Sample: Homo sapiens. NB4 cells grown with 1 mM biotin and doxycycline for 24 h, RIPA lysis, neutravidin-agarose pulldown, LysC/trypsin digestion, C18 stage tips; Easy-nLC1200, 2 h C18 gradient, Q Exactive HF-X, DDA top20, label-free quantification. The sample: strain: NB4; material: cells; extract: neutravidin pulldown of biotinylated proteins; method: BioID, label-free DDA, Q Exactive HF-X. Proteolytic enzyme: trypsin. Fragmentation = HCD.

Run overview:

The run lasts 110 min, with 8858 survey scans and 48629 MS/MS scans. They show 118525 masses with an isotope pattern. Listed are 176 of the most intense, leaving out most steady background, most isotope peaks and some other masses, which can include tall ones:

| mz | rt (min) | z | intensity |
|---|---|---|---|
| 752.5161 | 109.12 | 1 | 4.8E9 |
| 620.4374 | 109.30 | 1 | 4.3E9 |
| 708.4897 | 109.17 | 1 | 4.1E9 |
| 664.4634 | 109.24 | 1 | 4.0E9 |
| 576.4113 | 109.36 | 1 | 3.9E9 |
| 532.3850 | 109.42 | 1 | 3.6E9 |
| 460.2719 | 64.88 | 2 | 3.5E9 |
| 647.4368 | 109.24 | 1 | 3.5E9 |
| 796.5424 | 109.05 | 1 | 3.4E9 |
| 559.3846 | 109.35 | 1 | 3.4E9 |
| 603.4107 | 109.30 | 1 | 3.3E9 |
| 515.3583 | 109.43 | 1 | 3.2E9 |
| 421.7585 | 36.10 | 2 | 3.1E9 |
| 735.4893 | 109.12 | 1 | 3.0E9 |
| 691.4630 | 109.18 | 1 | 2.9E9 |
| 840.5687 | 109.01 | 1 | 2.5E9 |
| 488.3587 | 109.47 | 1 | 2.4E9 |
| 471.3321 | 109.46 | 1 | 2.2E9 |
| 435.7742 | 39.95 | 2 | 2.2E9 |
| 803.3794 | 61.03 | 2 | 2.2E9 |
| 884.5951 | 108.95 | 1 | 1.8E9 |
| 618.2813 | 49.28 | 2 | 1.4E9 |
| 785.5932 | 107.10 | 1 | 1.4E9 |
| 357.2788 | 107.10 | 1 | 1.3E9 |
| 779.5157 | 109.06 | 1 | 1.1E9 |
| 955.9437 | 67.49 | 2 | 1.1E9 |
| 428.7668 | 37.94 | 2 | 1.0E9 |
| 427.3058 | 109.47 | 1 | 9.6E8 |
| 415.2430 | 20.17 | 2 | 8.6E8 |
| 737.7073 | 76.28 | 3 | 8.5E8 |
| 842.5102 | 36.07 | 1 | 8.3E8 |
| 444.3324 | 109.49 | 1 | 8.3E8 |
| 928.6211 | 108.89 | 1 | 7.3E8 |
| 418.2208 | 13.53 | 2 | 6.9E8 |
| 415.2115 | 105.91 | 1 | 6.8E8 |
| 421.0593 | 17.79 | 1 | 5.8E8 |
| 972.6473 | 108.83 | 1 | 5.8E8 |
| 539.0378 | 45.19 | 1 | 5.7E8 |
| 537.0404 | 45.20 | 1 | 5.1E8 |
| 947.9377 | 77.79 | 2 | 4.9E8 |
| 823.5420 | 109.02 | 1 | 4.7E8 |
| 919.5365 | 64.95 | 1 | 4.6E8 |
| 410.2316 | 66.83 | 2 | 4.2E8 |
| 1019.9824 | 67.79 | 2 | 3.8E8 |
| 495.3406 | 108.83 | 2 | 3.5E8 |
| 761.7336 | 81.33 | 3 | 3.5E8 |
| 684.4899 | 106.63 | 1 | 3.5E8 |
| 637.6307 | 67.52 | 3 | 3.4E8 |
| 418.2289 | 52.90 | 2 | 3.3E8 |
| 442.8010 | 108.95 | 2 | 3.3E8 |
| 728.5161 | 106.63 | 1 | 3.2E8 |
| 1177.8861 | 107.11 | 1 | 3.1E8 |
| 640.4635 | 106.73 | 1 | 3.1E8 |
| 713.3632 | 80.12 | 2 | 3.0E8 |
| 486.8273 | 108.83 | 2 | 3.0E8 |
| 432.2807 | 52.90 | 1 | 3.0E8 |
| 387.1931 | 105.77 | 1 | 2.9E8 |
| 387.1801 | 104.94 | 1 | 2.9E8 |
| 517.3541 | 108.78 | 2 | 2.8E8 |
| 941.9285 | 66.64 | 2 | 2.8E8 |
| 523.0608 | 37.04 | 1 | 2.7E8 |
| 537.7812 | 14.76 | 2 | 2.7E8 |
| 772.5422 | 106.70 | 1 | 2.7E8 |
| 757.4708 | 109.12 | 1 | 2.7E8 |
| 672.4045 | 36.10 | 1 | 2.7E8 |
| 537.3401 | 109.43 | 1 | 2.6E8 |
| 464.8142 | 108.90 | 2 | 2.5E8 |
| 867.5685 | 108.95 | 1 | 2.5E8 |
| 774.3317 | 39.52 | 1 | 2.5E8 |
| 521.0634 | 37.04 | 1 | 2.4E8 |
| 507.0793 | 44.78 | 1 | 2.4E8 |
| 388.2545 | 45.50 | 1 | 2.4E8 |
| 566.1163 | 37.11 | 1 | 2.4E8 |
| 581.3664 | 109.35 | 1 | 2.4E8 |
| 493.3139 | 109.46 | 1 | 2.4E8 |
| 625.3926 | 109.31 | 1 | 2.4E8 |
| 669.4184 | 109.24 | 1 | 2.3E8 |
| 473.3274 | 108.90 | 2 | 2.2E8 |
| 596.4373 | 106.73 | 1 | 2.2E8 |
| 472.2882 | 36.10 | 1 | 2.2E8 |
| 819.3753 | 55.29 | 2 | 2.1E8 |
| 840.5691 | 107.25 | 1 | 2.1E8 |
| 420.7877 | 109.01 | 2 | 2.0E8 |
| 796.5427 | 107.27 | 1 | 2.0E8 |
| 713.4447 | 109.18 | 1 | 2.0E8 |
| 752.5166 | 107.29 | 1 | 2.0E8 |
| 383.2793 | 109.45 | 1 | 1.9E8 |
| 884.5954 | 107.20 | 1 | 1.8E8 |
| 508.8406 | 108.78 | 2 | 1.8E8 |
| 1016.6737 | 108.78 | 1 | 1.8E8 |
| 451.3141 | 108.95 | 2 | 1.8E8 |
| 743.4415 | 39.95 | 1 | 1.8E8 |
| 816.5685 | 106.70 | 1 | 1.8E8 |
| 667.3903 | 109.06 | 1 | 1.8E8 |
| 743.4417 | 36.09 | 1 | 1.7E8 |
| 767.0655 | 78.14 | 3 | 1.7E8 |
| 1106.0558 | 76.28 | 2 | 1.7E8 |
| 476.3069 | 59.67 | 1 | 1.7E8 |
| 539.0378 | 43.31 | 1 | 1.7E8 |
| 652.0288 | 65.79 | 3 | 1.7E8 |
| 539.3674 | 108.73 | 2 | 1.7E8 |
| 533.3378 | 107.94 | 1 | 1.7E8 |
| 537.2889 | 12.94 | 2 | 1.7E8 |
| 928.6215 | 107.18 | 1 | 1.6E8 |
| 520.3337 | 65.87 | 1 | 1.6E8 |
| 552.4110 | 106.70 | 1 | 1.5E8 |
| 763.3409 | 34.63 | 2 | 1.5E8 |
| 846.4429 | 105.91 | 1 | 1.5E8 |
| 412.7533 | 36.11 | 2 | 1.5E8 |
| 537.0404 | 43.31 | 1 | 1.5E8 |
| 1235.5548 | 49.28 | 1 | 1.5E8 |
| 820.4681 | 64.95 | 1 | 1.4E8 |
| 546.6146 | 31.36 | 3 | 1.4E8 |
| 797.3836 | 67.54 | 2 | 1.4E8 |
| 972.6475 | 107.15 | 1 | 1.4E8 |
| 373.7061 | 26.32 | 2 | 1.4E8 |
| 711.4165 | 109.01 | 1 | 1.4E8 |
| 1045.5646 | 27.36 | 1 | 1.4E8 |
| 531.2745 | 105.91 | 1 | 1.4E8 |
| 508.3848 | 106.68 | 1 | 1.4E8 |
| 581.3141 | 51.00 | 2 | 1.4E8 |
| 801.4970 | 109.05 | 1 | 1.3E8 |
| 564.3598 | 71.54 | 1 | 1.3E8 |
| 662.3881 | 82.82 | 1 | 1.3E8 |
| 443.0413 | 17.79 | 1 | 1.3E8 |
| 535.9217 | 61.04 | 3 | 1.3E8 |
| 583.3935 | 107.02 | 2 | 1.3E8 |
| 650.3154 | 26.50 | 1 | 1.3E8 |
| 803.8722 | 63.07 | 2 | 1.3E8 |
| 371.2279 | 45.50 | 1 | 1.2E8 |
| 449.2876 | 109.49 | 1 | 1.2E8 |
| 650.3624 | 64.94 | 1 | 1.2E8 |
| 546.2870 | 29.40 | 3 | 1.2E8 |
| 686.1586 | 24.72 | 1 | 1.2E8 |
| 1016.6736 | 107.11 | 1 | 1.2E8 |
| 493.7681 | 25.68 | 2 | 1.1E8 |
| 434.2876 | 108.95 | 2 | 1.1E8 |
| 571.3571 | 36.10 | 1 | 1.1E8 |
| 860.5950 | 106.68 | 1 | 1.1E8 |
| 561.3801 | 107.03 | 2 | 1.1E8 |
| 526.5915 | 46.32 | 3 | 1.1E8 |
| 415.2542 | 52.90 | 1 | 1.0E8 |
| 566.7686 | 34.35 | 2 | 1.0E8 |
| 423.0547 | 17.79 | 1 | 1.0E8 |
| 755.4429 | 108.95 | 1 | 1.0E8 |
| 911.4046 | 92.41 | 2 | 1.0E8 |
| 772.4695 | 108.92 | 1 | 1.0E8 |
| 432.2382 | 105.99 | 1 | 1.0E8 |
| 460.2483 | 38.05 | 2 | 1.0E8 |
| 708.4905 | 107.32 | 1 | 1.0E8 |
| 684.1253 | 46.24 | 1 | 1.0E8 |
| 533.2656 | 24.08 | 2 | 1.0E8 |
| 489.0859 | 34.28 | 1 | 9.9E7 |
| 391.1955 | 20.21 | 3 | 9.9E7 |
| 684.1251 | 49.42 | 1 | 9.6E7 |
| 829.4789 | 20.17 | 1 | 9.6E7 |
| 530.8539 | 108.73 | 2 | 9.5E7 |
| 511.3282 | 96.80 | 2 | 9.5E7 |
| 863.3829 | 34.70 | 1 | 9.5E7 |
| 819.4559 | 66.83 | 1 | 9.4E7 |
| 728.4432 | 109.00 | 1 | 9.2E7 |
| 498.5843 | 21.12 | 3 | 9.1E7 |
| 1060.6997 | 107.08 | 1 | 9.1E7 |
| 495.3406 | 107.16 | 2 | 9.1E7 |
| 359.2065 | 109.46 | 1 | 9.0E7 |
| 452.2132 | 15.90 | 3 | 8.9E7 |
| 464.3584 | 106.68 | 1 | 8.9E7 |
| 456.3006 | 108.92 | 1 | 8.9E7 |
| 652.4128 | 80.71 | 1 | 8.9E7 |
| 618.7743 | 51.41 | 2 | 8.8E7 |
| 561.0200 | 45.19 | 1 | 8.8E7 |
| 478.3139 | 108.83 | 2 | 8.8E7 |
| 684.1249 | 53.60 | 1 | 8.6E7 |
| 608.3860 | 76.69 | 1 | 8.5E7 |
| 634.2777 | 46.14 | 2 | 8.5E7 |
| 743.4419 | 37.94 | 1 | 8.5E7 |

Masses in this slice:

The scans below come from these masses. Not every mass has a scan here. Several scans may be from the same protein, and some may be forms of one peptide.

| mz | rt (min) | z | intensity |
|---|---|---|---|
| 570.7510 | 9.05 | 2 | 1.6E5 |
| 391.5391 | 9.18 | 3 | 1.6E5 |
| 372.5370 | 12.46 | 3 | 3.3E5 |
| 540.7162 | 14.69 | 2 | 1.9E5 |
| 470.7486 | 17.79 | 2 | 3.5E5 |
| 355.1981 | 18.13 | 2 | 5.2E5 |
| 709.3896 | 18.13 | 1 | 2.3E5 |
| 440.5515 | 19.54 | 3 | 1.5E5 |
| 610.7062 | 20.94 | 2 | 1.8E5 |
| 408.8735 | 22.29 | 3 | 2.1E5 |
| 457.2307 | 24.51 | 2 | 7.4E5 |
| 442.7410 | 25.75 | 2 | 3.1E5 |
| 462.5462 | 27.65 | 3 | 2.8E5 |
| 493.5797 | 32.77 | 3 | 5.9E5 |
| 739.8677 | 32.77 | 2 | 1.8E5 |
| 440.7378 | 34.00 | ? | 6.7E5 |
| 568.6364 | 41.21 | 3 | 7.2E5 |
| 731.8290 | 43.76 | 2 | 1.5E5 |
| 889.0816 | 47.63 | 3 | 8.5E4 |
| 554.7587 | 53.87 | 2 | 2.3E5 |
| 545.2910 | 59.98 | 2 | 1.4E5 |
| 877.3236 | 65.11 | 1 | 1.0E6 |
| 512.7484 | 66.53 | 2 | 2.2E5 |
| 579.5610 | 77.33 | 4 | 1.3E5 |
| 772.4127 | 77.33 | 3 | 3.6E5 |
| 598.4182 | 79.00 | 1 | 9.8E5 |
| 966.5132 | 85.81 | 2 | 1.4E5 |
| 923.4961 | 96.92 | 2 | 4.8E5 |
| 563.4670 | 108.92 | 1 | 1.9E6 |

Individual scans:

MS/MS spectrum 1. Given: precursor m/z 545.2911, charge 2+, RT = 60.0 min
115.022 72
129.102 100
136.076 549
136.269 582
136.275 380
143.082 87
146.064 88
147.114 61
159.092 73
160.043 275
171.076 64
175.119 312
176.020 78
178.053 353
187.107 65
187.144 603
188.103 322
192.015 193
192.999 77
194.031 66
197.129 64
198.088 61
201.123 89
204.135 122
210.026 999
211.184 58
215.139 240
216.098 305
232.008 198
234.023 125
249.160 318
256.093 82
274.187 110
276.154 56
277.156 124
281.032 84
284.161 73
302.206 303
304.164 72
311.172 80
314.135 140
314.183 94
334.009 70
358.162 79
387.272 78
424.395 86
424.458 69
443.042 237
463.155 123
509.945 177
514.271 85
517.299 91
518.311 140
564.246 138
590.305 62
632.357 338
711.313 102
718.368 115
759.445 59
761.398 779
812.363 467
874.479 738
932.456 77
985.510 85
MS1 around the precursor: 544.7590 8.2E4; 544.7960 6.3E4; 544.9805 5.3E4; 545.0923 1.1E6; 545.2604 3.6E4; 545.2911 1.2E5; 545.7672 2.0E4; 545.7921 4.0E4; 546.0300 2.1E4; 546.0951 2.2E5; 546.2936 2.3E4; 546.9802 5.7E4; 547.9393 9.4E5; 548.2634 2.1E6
Top candidate: NTLENMLVR
Confidence: very high, 99%
Marked peaks:
175.119	y1
274.187	y2
387.272	y3
518.311	y4
632.357	y5
761.398	y6
874.479	y7
216.098	b2
198.088	b2-H2O
311.172	b3-H2O
188.103	a2

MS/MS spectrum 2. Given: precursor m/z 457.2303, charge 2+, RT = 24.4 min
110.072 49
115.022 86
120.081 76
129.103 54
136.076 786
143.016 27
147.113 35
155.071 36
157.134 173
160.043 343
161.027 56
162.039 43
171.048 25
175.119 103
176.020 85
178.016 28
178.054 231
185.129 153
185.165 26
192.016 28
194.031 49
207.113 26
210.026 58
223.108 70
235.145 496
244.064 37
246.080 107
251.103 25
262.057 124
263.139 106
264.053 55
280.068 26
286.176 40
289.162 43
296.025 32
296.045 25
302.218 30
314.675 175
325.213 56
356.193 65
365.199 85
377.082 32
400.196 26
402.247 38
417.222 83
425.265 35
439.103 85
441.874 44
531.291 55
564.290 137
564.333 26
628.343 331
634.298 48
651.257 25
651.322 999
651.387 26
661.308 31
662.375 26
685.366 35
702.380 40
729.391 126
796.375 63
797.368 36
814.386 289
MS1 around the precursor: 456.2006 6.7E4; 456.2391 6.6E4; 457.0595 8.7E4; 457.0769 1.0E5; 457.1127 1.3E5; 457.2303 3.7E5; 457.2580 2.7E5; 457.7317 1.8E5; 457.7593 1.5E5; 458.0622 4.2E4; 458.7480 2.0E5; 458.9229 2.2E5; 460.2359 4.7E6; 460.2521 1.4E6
Top candidate: VYSFQNR
Confidence: very high, 99%
Marked peaks:
175.119	y1
289.162	y2
417.222	y3
564.290	y4
651.322	y5
814.386	y6
263.139	b2
400.196	y3-NH3
634.298	y5-NH3
796.375	y6-H2O
235.145	a2
223.108	int. YS-CO
251.103	int. YS
120.081	imm F
136.076	imm Y

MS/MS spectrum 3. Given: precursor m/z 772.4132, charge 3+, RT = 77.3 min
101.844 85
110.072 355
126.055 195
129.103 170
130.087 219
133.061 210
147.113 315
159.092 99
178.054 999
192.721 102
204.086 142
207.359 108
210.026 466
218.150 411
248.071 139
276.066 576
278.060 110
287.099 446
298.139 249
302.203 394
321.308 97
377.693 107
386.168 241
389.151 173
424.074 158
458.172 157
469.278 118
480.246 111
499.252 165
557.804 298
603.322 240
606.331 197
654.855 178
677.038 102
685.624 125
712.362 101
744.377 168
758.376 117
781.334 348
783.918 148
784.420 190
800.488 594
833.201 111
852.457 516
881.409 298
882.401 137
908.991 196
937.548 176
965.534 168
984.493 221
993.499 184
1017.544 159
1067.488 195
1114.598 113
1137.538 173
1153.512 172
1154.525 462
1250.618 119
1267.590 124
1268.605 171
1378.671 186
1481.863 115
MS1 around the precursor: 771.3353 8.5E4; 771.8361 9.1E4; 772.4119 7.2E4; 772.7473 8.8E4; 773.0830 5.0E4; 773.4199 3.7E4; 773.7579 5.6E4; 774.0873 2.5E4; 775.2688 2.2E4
Top candidate: DGNVLLHEMQIQHPTASLIAK
Confidence: very high, 99%
Marked peaks:
147.113	y1
218.150	y2
800.488	y8
937.548	y9
469.278	y9++
783.918	y14++
852.457	y15++
908.991	y16++
965.534	y17++
287.099	b3
386.168	b4
499.252	b5
1137.538	b10
1250.618	b11
1378.671	b12
758.376	b13++
129.103	y1-H2O
130.087	y1-NH3
984.493	b18-NH3++
110.072	imm H
784.420	y14++ iso1
Looks chimeric with: DC[Carbamidomethyl]ISWVGDEGEFK [z=2] - b2 276.066, b3 389.151, y4 480.246, y7 781.334, y10 1153.512

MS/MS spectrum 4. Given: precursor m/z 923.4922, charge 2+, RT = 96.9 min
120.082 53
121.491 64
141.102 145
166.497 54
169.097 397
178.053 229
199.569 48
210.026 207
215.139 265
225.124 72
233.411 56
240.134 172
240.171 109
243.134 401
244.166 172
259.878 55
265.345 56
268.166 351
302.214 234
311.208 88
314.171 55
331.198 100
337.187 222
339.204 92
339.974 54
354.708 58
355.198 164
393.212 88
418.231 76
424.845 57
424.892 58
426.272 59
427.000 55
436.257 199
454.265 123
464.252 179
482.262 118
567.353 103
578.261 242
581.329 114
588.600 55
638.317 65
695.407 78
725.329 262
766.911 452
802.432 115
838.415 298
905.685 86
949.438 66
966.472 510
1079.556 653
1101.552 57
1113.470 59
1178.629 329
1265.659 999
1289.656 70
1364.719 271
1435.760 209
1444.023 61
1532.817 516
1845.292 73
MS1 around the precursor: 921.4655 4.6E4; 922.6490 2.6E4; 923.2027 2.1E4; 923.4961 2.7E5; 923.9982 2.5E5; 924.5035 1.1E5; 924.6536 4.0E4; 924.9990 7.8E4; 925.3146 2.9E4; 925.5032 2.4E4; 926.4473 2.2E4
Top candidate: ELAPAVSVLQLFC[Carbamidomethyl]SSPK
Confidence: very high, 99%
Marked peaks:
244.166	y2
331.198	y3
418.231	y4
578.261	y5
725.329	y6
838.415	y7
966.472	y8
1079.556	y9
1178.629	y10
1265.659	y11
1364.719	y12
1435.760	y13
1532.817	y14
766.911	y14++
802.432	y15++
243.134	b2
314.171	b3
482.262	b5
581.329	b6
949.438	y8-NH3
225.124	b2-H2O
393.212	b4-H2O
464.252	b5-H2O
215.139	a2
454.265	a5
141.102	int. AP-CO
169.097	int. AP
240.134	int. APA
268.166	int. PAV
339.204	int. APAV
355.198	int. PAVS
567.353	int. PAVSVL
120.082	imm F

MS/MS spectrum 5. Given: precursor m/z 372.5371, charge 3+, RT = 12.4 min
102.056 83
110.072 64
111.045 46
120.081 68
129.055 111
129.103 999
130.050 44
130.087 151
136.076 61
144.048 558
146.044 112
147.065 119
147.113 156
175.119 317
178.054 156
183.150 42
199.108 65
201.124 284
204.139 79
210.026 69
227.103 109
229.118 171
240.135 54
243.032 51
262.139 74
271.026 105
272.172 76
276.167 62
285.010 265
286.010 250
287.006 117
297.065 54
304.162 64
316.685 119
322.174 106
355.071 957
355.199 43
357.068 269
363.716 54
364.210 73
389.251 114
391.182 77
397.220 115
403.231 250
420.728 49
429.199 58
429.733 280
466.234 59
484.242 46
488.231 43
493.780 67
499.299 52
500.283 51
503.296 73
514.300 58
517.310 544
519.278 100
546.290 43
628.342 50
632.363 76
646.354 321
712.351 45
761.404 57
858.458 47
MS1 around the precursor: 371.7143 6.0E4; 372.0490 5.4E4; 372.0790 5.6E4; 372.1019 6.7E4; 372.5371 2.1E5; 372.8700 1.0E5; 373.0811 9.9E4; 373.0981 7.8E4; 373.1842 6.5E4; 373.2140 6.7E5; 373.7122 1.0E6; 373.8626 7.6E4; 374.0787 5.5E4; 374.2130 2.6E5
Top candidate: [Acetyl]-SKPELKEDK
Confidence: very high, 99%
Marked peaks:
147.113	y1
262.139	y2
391.182	y3
519.278	y4
632.363	y5
316.685	y5++
761.404	y6
858.458	y7
429.733	y7++
493.780	y8++
130.050	b1
355.199	b3
484.242	b4
129.103	y1-H2O
130.087	y1-NH3
420.728	y7-H2O++
240.135	b2-H2O
466.234	b4-H2O
102.056	a1

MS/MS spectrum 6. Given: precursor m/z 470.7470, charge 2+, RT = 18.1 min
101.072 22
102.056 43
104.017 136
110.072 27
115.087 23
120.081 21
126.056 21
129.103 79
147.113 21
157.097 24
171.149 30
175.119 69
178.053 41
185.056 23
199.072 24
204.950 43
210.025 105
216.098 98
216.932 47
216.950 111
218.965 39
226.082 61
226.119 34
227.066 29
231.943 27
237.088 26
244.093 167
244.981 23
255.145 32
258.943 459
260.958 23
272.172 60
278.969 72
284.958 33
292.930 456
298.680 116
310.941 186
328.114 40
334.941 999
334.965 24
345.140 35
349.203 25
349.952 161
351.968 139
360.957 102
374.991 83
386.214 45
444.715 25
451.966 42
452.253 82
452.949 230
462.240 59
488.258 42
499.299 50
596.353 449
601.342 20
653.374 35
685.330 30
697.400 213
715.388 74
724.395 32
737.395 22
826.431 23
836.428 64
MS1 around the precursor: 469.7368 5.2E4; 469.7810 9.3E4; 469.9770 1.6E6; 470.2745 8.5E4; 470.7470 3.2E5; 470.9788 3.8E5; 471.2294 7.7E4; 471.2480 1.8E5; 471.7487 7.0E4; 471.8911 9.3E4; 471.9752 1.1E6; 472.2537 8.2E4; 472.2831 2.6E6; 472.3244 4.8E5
Top candidate: NETPINPR
Confidence: very high, 99%
Marked peaks:
175.119	y1
272.172	y2
386.214	y3
499.299	y4
596.353	y5
298.680	y5++
697.400	y6
349.203	y6++
244.093	b2
345.140	b3
255.145	y2-NH3
226.082	b2-H2O
227.066	b2-NH3
328.114	b3-NH3
216.098	a2
102.056	imm E

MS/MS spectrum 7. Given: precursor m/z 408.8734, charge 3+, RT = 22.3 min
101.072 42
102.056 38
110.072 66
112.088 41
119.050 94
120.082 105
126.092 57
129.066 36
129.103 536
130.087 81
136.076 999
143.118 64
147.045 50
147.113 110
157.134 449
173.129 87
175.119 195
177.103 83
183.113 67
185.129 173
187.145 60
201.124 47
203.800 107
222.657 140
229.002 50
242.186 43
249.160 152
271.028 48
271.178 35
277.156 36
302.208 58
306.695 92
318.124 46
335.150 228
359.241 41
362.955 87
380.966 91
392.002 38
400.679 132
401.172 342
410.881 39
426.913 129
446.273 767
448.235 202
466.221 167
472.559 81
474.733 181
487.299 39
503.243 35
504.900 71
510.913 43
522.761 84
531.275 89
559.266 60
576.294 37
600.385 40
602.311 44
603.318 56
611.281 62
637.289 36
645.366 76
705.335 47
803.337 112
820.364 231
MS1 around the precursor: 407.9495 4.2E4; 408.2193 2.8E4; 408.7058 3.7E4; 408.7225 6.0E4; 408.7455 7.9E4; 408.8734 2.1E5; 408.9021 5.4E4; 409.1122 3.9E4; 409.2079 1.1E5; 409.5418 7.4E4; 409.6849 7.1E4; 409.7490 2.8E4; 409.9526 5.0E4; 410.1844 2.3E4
Top candidate: YLKDEQLC[Carbamidomethyl]R
Confidence: very high, 99%
Marked peaks:
175.119	y1
335.150	y2
448.235	y3
576.294	y4
705.335	y5
820.364	y6
474.733	y7++
531.275	y8++
277.156	b2
318.124	y2-NH3
559.266	y4-NH3
803.337	y6-NH3
466.221	y7-NH3++
522.761	y8-NH3++
249.160	a2
101.072	imm Q
102.056	imm E
112.088	imm R-NH3
136.076	imm Y

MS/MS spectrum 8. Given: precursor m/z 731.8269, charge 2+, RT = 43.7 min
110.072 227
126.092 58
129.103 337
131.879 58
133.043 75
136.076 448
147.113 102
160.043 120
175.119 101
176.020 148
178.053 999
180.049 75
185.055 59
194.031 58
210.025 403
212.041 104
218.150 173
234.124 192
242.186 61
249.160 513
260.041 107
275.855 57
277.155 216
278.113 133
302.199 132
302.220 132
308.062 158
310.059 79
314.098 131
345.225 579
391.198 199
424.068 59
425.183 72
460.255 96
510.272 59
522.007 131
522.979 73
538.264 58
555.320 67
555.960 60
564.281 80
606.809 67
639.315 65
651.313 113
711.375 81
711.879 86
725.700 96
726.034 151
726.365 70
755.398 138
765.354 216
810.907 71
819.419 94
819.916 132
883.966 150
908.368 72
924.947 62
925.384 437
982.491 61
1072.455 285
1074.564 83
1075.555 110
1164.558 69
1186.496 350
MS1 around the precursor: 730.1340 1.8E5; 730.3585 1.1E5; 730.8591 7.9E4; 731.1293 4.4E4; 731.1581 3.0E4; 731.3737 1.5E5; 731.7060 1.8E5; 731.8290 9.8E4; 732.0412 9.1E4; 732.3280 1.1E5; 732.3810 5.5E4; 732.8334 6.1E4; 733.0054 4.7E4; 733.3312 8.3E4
Top candidate: LYNFC[Carbamidomethyl]NSSC[Carbamidomethyl]VAK
Confidence: very high, 99%
Marked peaks:
147.113	y1
218.150	y2
564.281	y5
651.313	y6
765.354	y7
925.384	y8
1072.455	y9
1186.496	y10
277.155	b2
391.198	b3
538.264	b4
129.103	y1-H2O
908.368	y8-NH3
249.160	a2
510.272	a4
425.183	int. YNF
133.043	imm C(cam)
136.076	imm Y

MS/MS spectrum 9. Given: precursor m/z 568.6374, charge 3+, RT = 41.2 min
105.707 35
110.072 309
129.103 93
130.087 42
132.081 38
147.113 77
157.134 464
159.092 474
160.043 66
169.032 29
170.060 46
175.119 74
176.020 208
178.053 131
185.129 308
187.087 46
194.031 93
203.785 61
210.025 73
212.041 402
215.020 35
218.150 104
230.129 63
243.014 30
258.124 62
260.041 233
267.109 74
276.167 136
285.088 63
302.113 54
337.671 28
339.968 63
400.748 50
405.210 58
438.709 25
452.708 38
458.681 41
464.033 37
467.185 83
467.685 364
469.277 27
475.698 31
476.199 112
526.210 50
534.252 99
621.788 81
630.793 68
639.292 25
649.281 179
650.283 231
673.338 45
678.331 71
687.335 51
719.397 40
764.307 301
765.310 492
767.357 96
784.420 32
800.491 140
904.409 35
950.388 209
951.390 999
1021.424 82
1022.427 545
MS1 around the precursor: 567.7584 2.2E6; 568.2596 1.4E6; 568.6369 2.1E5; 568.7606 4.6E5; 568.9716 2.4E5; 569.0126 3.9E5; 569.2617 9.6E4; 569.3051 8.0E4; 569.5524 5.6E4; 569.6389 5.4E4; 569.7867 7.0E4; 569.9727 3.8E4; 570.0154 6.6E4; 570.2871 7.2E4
Against scan 3, this peptide measures about 611.33 Da lighter. Shared peaks include that scan's y1, y2, y8 and y9++. Moved by the same mass, divided by the ion's charge: scan 3's b10 to 526.210 (b4 here), b11 to 639.292 (b5 here), b12 to 767.357 (b6 here), b13++ to 452.708 (b7++ here).
Top candidate: HEMQIQHPTASLIAK
Confidence: very high, 99%
Marked peaks:
147.113	y1
218.150	y2
800.491	y8
400.748	y8++
469.277	y9++
719.397	y13++
267.109	b2
526.210	b4
639.292	b5
767.357	b6
904.409	b7
452.708	b7++
630.793	b11++
687.335	b12++
129.103	y1-H2O
130.087	y1-NH3
621.788	b11-H2O++
678.331	b12-H2O++
110.072	imm H

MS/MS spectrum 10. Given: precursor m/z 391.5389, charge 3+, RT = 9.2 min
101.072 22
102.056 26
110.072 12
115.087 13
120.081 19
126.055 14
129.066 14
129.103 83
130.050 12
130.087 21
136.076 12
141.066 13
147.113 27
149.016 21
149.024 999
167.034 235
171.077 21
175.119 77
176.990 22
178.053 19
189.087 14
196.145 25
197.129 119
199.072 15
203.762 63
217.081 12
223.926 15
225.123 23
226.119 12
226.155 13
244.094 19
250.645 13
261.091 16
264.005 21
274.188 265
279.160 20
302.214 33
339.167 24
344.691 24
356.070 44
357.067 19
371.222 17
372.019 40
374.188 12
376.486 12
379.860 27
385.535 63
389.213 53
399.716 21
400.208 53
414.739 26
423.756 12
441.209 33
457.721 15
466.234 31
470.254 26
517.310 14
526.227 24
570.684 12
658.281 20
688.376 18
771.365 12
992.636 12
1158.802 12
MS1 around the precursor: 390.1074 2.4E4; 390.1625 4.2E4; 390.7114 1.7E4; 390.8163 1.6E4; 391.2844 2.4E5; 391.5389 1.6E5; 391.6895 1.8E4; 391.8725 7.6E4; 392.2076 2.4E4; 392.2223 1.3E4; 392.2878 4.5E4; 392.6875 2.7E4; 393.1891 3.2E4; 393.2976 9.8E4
Top candidate: QLDQGNKDVR
Confidence: very high, 99%
Marked peaks:
175.119	y1
274.188	y2
389.213	y3
517.310	y4
688.376	y6
344.691	y6++
466.234	y8++
250.645	y4-NH3++
399.716	y7-H2O++
400.208	y7-NH3++
457.721	y8-NH3++
225.123	b2-NH3
339.167	b3-H2O
441.209	b8-H2O++
101.072	a1
385.535	parent-H2O+++

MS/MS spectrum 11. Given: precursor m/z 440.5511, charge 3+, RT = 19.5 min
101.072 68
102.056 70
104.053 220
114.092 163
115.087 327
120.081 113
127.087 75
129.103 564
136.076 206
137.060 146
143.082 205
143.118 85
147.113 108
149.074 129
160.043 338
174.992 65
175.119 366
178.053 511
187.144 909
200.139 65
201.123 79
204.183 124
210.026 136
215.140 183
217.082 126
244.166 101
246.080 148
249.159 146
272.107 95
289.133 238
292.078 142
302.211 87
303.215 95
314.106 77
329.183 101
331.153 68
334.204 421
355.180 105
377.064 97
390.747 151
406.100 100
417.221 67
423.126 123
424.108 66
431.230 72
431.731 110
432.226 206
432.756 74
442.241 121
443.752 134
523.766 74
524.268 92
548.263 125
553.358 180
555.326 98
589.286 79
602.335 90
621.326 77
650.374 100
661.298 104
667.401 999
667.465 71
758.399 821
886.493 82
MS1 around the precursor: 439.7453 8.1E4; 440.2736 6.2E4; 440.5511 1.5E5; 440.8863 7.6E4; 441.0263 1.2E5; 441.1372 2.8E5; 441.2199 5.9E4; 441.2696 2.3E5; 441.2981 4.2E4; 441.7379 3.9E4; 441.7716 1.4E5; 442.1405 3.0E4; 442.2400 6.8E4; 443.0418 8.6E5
Top candidate: AAMC[Carbamidomethyl]KPLMQNR
Confidence: very high, 99%
Marked peaks:
175.119	y1
417.221	y3
548.263	y4
758.399	y6
886.493	y7
443.752	y7++
523.766	y8++
589.286	y9++
143.082	b2
115.087	a2
101.072	imm Q
104.053	imm M
524.268	y8++ iso1

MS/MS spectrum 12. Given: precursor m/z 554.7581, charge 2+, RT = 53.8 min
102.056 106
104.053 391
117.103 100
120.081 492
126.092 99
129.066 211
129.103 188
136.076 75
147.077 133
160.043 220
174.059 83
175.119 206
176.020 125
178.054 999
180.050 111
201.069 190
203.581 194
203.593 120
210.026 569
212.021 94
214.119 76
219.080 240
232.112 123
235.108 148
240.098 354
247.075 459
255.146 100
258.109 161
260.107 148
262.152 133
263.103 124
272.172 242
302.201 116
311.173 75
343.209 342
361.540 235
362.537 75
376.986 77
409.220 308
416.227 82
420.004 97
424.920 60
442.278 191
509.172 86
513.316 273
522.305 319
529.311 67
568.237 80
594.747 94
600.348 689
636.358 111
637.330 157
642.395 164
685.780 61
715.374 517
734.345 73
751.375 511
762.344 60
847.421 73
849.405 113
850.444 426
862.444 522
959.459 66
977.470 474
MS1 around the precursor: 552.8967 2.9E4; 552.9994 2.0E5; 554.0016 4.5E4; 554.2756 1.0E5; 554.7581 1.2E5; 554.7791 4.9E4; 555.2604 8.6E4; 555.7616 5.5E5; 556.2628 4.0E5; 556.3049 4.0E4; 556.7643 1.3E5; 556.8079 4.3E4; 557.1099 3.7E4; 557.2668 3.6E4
Top candidate: MDFDSAVAPR
Confidence: very high, 99%
Marked peaks:
175.119	y1
272.172	y2
343.209	y3
442.278	y4
513.316	y5
600.348	y6
715.374	y7
862.444	y8
977.470	y9
247.075	b2
509.172	b4
255.146	y2-NH3
959.459	y9-H2O
219.080	a2
104.053	imm M
120.081	imm F

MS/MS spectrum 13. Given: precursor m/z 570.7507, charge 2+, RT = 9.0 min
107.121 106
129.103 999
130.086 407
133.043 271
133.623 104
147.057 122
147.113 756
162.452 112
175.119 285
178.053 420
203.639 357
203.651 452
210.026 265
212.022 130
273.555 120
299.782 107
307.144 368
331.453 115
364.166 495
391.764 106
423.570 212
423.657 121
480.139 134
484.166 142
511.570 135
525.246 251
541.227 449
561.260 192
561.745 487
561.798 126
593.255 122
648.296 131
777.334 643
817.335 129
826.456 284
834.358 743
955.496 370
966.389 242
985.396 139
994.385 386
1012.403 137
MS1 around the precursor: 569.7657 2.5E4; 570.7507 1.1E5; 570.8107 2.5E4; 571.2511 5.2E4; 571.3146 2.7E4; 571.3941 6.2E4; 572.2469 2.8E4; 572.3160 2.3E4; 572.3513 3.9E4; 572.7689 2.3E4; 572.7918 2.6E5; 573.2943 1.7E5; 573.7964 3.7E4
Top candidate: RPFC[Carbamidomethyl]SEGC[Carbamidomethyl]K
Confidence: very high, 99%
Marked peaks:
147.113	y1
307.144	y2
364.166	y3
561.260	b4
648.296	b5
777.334	b6
834.358	b7
994.385	b8
129.103	y1-H2O
130.086	y1-NH3
966.389	y8-H2O
817.335	b7-NH3
561.745	parent-H2O++
133.043	imm C(cam)

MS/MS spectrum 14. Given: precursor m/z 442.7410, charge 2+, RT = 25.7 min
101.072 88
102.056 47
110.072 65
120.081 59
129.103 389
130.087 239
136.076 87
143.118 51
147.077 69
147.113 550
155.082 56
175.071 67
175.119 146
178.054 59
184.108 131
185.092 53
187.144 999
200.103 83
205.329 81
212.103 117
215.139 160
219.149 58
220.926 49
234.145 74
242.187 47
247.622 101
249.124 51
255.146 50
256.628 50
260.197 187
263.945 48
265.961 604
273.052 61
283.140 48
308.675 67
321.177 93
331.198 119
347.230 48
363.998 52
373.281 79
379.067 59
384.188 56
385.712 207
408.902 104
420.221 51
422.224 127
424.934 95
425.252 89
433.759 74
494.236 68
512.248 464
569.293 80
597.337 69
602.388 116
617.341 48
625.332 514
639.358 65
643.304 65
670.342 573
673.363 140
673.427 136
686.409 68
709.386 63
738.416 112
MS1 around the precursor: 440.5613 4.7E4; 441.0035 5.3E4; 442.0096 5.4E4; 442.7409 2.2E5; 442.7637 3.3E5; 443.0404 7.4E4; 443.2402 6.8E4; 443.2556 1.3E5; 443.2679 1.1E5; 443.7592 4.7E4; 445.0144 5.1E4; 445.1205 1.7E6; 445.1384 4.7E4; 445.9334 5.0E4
Top candidate: TITFTSSK
Confidence: very high, 99%
Marked peaks:
147.113	y1
234.145	y2
321.177	y3
422.224	y4
569.293	y5
670.342	y6
215.139	b2
129.103	y1-H2O
130.087	y1-NH3
187.144	a2
120.081	imm F

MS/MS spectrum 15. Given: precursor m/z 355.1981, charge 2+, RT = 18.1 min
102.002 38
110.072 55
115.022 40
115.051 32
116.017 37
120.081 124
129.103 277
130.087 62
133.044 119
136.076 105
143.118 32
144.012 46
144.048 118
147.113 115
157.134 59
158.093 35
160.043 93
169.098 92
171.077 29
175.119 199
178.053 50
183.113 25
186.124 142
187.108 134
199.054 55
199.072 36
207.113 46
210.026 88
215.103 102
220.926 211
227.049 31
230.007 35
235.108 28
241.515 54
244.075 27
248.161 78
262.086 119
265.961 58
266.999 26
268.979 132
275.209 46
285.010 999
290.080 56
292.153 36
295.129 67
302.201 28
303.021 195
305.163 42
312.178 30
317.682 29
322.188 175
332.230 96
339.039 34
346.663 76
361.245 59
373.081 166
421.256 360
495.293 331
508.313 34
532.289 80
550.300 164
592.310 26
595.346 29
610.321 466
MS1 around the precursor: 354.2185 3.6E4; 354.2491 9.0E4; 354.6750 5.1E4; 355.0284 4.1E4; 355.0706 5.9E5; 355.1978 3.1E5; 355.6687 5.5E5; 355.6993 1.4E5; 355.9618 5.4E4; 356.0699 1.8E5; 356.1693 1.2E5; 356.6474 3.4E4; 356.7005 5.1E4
Top candidate: GGSFITK
Confidence: high, 90%
Marked peaks:
147.113	y1
248.161	y2
361.245	y3
508.313	y4
595.346	y5
115.051	b2
129.103	y1-H2O
130.087	y1-NH3
317.682	y6-H2O++
120.081	imm F

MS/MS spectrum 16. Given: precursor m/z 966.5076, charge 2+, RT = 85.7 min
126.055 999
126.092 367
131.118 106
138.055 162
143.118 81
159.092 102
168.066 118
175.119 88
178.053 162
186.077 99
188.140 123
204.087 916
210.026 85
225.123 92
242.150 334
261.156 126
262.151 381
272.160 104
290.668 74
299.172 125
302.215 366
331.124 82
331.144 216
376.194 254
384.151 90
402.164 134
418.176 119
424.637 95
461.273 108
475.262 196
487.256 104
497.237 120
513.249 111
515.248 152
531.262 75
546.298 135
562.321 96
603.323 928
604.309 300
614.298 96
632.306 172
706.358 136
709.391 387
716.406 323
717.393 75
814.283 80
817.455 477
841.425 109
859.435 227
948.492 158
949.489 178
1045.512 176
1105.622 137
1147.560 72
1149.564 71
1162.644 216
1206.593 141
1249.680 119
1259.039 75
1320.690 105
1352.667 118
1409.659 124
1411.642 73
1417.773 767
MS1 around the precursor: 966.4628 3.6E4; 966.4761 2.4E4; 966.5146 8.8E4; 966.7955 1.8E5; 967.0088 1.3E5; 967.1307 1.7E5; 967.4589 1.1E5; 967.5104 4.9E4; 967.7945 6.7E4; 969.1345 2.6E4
Top candidate: IQGSEPASGPLSVFTSLNK
Confidence: very high, 99%
Marked peaks:
261.156	y2
461.273	y4
562.321	y5
709.391	y6
1105.622	y10
1162.644	y11
1249.680	y12
1417.773	y14
242.150	b2
299.172	b3
515.248	b5
225.123	b2-NH3
497.237	b5-H2O
1206.593	b13-NH3
402.164	int. QGSE

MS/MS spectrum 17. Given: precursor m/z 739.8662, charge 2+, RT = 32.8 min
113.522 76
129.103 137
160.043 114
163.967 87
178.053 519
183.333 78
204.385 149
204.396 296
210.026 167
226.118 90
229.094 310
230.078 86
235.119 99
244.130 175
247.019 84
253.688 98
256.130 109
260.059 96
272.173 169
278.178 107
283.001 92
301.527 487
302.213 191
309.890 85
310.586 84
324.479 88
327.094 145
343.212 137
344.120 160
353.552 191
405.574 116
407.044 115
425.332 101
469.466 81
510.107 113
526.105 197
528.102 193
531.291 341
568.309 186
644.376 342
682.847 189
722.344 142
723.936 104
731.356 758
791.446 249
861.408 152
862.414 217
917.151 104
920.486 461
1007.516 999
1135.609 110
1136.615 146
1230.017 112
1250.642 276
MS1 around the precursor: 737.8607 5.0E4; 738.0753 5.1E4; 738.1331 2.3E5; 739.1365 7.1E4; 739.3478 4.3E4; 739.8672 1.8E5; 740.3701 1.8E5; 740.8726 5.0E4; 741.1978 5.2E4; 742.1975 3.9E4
Top candidate: NNDKSEFLSTAPR
Confidence: very high, 99%
Marked peaks:
272.173	y2
343.212	y3
531.291	y5
644.376	y6
791.446	y7
920.486	y8
1007.516	y9
1135.609	y10
568.309	y10++
1250.642	y11
682.847	y12++
229.094	b2
344.120	b3
327.094	b3-NH3
731.356	parent-NH3++
230.078	int. ND
244.130	int. DK
1136.615	y10 iso1

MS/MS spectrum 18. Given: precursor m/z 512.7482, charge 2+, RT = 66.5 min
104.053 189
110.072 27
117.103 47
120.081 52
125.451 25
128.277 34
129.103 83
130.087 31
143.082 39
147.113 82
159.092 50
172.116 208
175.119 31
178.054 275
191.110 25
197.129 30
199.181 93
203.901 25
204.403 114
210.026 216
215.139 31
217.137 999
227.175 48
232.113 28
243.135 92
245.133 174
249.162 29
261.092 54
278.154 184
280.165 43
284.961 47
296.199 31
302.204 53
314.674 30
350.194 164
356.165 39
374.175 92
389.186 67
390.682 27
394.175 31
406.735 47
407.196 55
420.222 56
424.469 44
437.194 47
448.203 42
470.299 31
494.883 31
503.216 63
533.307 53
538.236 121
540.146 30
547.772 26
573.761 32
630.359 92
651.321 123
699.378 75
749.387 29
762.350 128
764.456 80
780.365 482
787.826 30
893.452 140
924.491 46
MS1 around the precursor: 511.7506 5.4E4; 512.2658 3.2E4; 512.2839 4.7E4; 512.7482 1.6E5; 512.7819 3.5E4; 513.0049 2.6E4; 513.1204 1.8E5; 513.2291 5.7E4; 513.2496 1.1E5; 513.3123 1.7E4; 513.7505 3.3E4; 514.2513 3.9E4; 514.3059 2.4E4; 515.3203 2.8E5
Top candidate: MIEIMEMK
Confidence: very high, 99%
Marked peaks:
147.113	y1
278.154	y2
407.196	y3
538.236	y4
651.321	y5
780.365	y6
390.682	y6++
893.452	y7
245.133	b2
374.175	b3
129.103	y1-H2O
130.087	y1-NH3
389.186	y3-H2O
762.350	y6-H2O
356.165	b3-H2O
217.137	a2
215.139	int. IE-CO
243.135	int. IE
261.092	int. ME
503.216	int. EIME
104.053	imm M

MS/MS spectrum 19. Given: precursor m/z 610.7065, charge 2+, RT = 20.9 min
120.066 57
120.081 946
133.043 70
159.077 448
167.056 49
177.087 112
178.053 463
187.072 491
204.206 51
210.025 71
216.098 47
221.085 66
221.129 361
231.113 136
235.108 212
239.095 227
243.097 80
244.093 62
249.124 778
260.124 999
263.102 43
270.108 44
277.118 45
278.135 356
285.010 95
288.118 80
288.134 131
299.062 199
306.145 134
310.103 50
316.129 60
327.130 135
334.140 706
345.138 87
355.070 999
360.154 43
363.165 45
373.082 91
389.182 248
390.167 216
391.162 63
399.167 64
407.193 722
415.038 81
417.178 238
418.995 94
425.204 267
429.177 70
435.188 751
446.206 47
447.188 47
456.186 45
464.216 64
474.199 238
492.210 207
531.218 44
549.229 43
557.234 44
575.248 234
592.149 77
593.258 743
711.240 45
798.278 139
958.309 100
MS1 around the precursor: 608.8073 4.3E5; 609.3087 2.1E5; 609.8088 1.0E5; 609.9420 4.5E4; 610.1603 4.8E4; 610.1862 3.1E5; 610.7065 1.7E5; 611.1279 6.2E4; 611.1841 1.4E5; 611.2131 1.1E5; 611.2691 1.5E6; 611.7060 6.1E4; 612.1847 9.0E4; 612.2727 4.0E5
Top candidate: DFC[Carbamidomethyl]SEDC[Carbamidomethyl]C[Carbamidomethyl]K
Confidence: high, 90%
Marked peaks:
711.240	y5
798.278	y6
958.309	y7
263.102	b2
235.108	a2
120.081	imm F
133.043	imm C(cam)

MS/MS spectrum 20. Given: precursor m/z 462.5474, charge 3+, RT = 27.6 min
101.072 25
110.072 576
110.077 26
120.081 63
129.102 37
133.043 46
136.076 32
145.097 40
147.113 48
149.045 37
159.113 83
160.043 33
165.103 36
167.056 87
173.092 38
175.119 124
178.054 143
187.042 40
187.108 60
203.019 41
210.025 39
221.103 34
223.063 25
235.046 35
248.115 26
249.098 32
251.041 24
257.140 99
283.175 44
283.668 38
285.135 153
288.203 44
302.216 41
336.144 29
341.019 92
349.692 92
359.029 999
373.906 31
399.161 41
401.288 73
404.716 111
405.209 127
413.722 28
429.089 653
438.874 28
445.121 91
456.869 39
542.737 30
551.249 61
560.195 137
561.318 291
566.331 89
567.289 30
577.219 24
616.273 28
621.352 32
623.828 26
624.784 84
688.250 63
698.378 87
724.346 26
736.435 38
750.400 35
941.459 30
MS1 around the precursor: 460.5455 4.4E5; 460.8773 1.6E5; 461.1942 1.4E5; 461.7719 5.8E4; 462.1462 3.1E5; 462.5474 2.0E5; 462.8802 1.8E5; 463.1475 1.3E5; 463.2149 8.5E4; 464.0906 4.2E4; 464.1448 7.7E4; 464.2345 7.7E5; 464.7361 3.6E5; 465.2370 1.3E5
Top candidate: HFC[Carbamidomethyl]DQHC[Carbamidomethyl]LLR
Confidence: very high, 99%
Marked peaks:
175.119	y1
288.203	y2
401.288	y3
561.318	y4
698.378	y5
349.692	y5++
413.722	y6++
941.459	y7
551.249	y8++
624.784	y9++
285.135	b2
560.195	b4
688.250	b5
405.209	y6-NH3++
542.737	y8-NH3++
616.273	y9-NH3++
257.140	a2
456.869	parent-NH3+++
101.072	imm Q
110.072	imm H
120.081	imm F
133.043	imm C(cam)

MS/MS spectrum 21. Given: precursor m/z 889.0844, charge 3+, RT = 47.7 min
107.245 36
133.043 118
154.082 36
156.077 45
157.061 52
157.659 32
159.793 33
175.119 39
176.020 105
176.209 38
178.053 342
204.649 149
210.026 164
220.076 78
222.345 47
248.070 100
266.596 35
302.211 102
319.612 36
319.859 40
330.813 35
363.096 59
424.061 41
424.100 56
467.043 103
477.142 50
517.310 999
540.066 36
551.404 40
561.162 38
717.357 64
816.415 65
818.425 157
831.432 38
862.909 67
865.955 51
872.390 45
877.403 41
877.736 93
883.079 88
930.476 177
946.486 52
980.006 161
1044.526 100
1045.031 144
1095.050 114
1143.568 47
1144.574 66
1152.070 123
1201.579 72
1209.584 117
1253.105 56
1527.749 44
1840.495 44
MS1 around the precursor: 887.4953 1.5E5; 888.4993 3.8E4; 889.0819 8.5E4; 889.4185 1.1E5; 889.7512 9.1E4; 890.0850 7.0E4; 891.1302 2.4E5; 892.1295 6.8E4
Top candidate: C[Carbamidomethyl]SDNTEVEVSNLENKQPVESTSAK
Confidence: high, 90%
Marked peaks:
818.425	y8
946.486	y9
816.415	y15++
865.955	y16++
930.476	y17++
980.006	y18++
1044.526	y19++
1095.050	y20++
1152.070	y21++
1209.584	y22++
1253.105	y23++
248.070	b2
363.096	b3
477.142	b4
1143.568	y21-NH3++
561.162	b5-NH3
133.043	a1
220.076	a2
883.079	parent-H2O+++
1045.031	y19++ iso1

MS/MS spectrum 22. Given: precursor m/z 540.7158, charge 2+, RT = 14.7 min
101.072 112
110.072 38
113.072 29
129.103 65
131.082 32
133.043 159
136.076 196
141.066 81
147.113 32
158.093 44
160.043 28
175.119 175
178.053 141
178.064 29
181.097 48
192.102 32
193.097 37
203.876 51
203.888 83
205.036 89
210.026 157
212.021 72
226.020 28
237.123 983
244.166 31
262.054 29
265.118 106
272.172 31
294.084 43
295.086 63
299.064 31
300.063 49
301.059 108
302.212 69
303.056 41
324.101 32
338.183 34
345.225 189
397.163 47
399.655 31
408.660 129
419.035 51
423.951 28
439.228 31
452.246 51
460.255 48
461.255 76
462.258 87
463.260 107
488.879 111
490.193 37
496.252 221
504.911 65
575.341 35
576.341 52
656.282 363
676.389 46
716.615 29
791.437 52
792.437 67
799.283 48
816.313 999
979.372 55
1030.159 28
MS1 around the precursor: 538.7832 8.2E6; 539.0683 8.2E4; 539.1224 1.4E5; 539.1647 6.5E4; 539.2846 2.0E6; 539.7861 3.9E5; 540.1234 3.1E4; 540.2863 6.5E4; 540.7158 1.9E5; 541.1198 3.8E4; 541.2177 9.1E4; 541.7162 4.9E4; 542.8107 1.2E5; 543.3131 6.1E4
Top candidate: TYC[Carbamidomethyl]C[Carbamidomethyl]GTYR
Confidence: very high, 99%
Marked peaks:
175.119	y1
338.183	y2
439.228	y3
496.252	y4
656.282	y5
816.313	y6
408.660	y6++
979.372	y7
490.193	y7++
265.118	b2
158.093	y1-NH3
799.283	y6-NH3
399.655	y6-H2O++
237.123	a2
324.101	int. YC[Carbamidomethyl]
133.043	imm C(cam)
136.076	imm Y

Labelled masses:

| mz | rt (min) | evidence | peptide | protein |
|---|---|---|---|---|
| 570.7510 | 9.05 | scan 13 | RPFC[Carbamidomethyl]SEGC[Carbamidomethyl]K | ZMYM2 |
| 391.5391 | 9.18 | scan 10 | QLDQGNKDVR | SPART |
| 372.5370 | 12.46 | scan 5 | [Acetyl]-SKPELKEDK | ORC2 |
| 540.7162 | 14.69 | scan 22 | TYC[Carbamidomethyl]C[Carbamidomethyl]GTYR | RSBN1 |
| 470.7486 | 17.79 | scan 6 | NETPINPR | COPG2 (or a close relative) |
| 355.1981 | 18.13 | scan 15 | GGSFITK | FTSJ3 |
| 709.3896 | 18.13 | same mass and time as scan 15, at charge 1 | GGSFITK | FTSJ3 |
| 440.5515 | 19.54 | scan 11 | AAMC[Carbamidomethyl]KPLMQNR | ZMYM3 |
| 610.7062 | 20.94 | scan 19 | DFC[Carbamidomethyl]SEDC[Carbamidomethyl]C[Carbamidomethyl]K | ZMYM2 |
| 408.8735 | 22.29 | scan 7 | YLKDEQLC[Carbamidomethyl]R | RSBN1 |
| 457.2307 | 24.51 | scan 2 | VYSFQNR | ORC2 (or a close relative) |
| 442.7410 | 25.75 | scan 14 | TITFTSSK | ZMYM2 |
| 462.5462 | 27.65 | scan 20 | HFC[Carbamidomethyl]DQHC[Carbamidomethyl]LLR | ZMYM2 |
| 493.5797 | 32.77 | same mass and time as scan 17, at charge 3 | NNDKSEFLSTAPR | ORC2 |
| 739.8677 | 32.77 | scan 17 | NNDKSEFLSTAPR | ORC2 |
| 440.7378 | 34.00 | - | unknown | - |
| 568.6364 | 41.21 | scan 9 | HEMQIQHPTASLIAK | CCT6A |
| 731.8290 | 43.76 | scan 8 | LYNFC[Carbamidomethyl]NSSC[Carbamidomethyl]VAK | ZMYM2 |
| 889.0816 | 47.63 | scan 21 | C[Carbamidomethyl]SDNTEVEVSNLENKQPVESTSAK | ANLN |
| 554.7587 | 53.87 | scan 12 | MDFDSAVAPR | TOP2A |
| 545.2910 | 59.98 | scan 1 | NTLENMLVR | ZMYM2 |
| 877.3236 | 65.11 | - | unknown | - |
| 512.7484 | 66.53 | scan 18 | MIEIMEMK | CCT6A |
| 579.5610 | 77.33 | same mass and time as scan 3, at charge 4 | DGNVLLHEMQIQHPTASLIAK | CCT6A |
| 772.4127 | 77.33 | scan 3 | DGNVLLHEMQIQHPTASLIAK | CCT6A |
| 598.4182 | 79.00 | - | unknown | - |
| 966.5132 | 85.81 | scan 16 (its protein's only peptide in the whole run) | IQGSEPASGPLSVFTSLNK | NR2C2 (rests on one peptide) |
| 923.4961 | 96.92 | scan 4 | ELAPAVSVLQLFC[Carbamidomethyl]SSPK | COPG2 (or a close relative) |
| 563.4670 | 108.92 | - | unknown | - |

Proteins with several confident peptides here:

- Scans 1, 8, 13, 14, 19 and 20: 6 peptides of Zinc finger MYM-type protein 2 (ZMYM2, Q9UBW7). These scans cover residues 81-88, 604-615, 701-709, 748-756, 789-798 and 1349-1357 of its 1377 residues.
- Scans 2, 5 and 17: 3 peptides of Origin recognition complex subunit 2 (ORC2, Q13416). These scans cover residues 2-10, 94-100 and 152-164 of its 577 residues. 1 of the peptides could also come from a close relative.
- Scans 3, 9 and 18: 3 peptides of T-complex protein 1 subunit zeta (CCT6A, P40227). These scans cover residues 59-79 and 190-197 of its 531 residues.
- Scans 4 and 6: 2 peptides of Coatomer subunit gamma-2 (COPG2, Q9UBF2). These scans cover residues 35-42 and 284-300 of its 871 residues. Each could also come from a close relative.
- Scans 7 and 22: 2 peptides of Lysine-specific demethylase 9 (RSBN1, Q5VWQ0). These scans cover residues 311-319 and 463-470 of its 802 residues.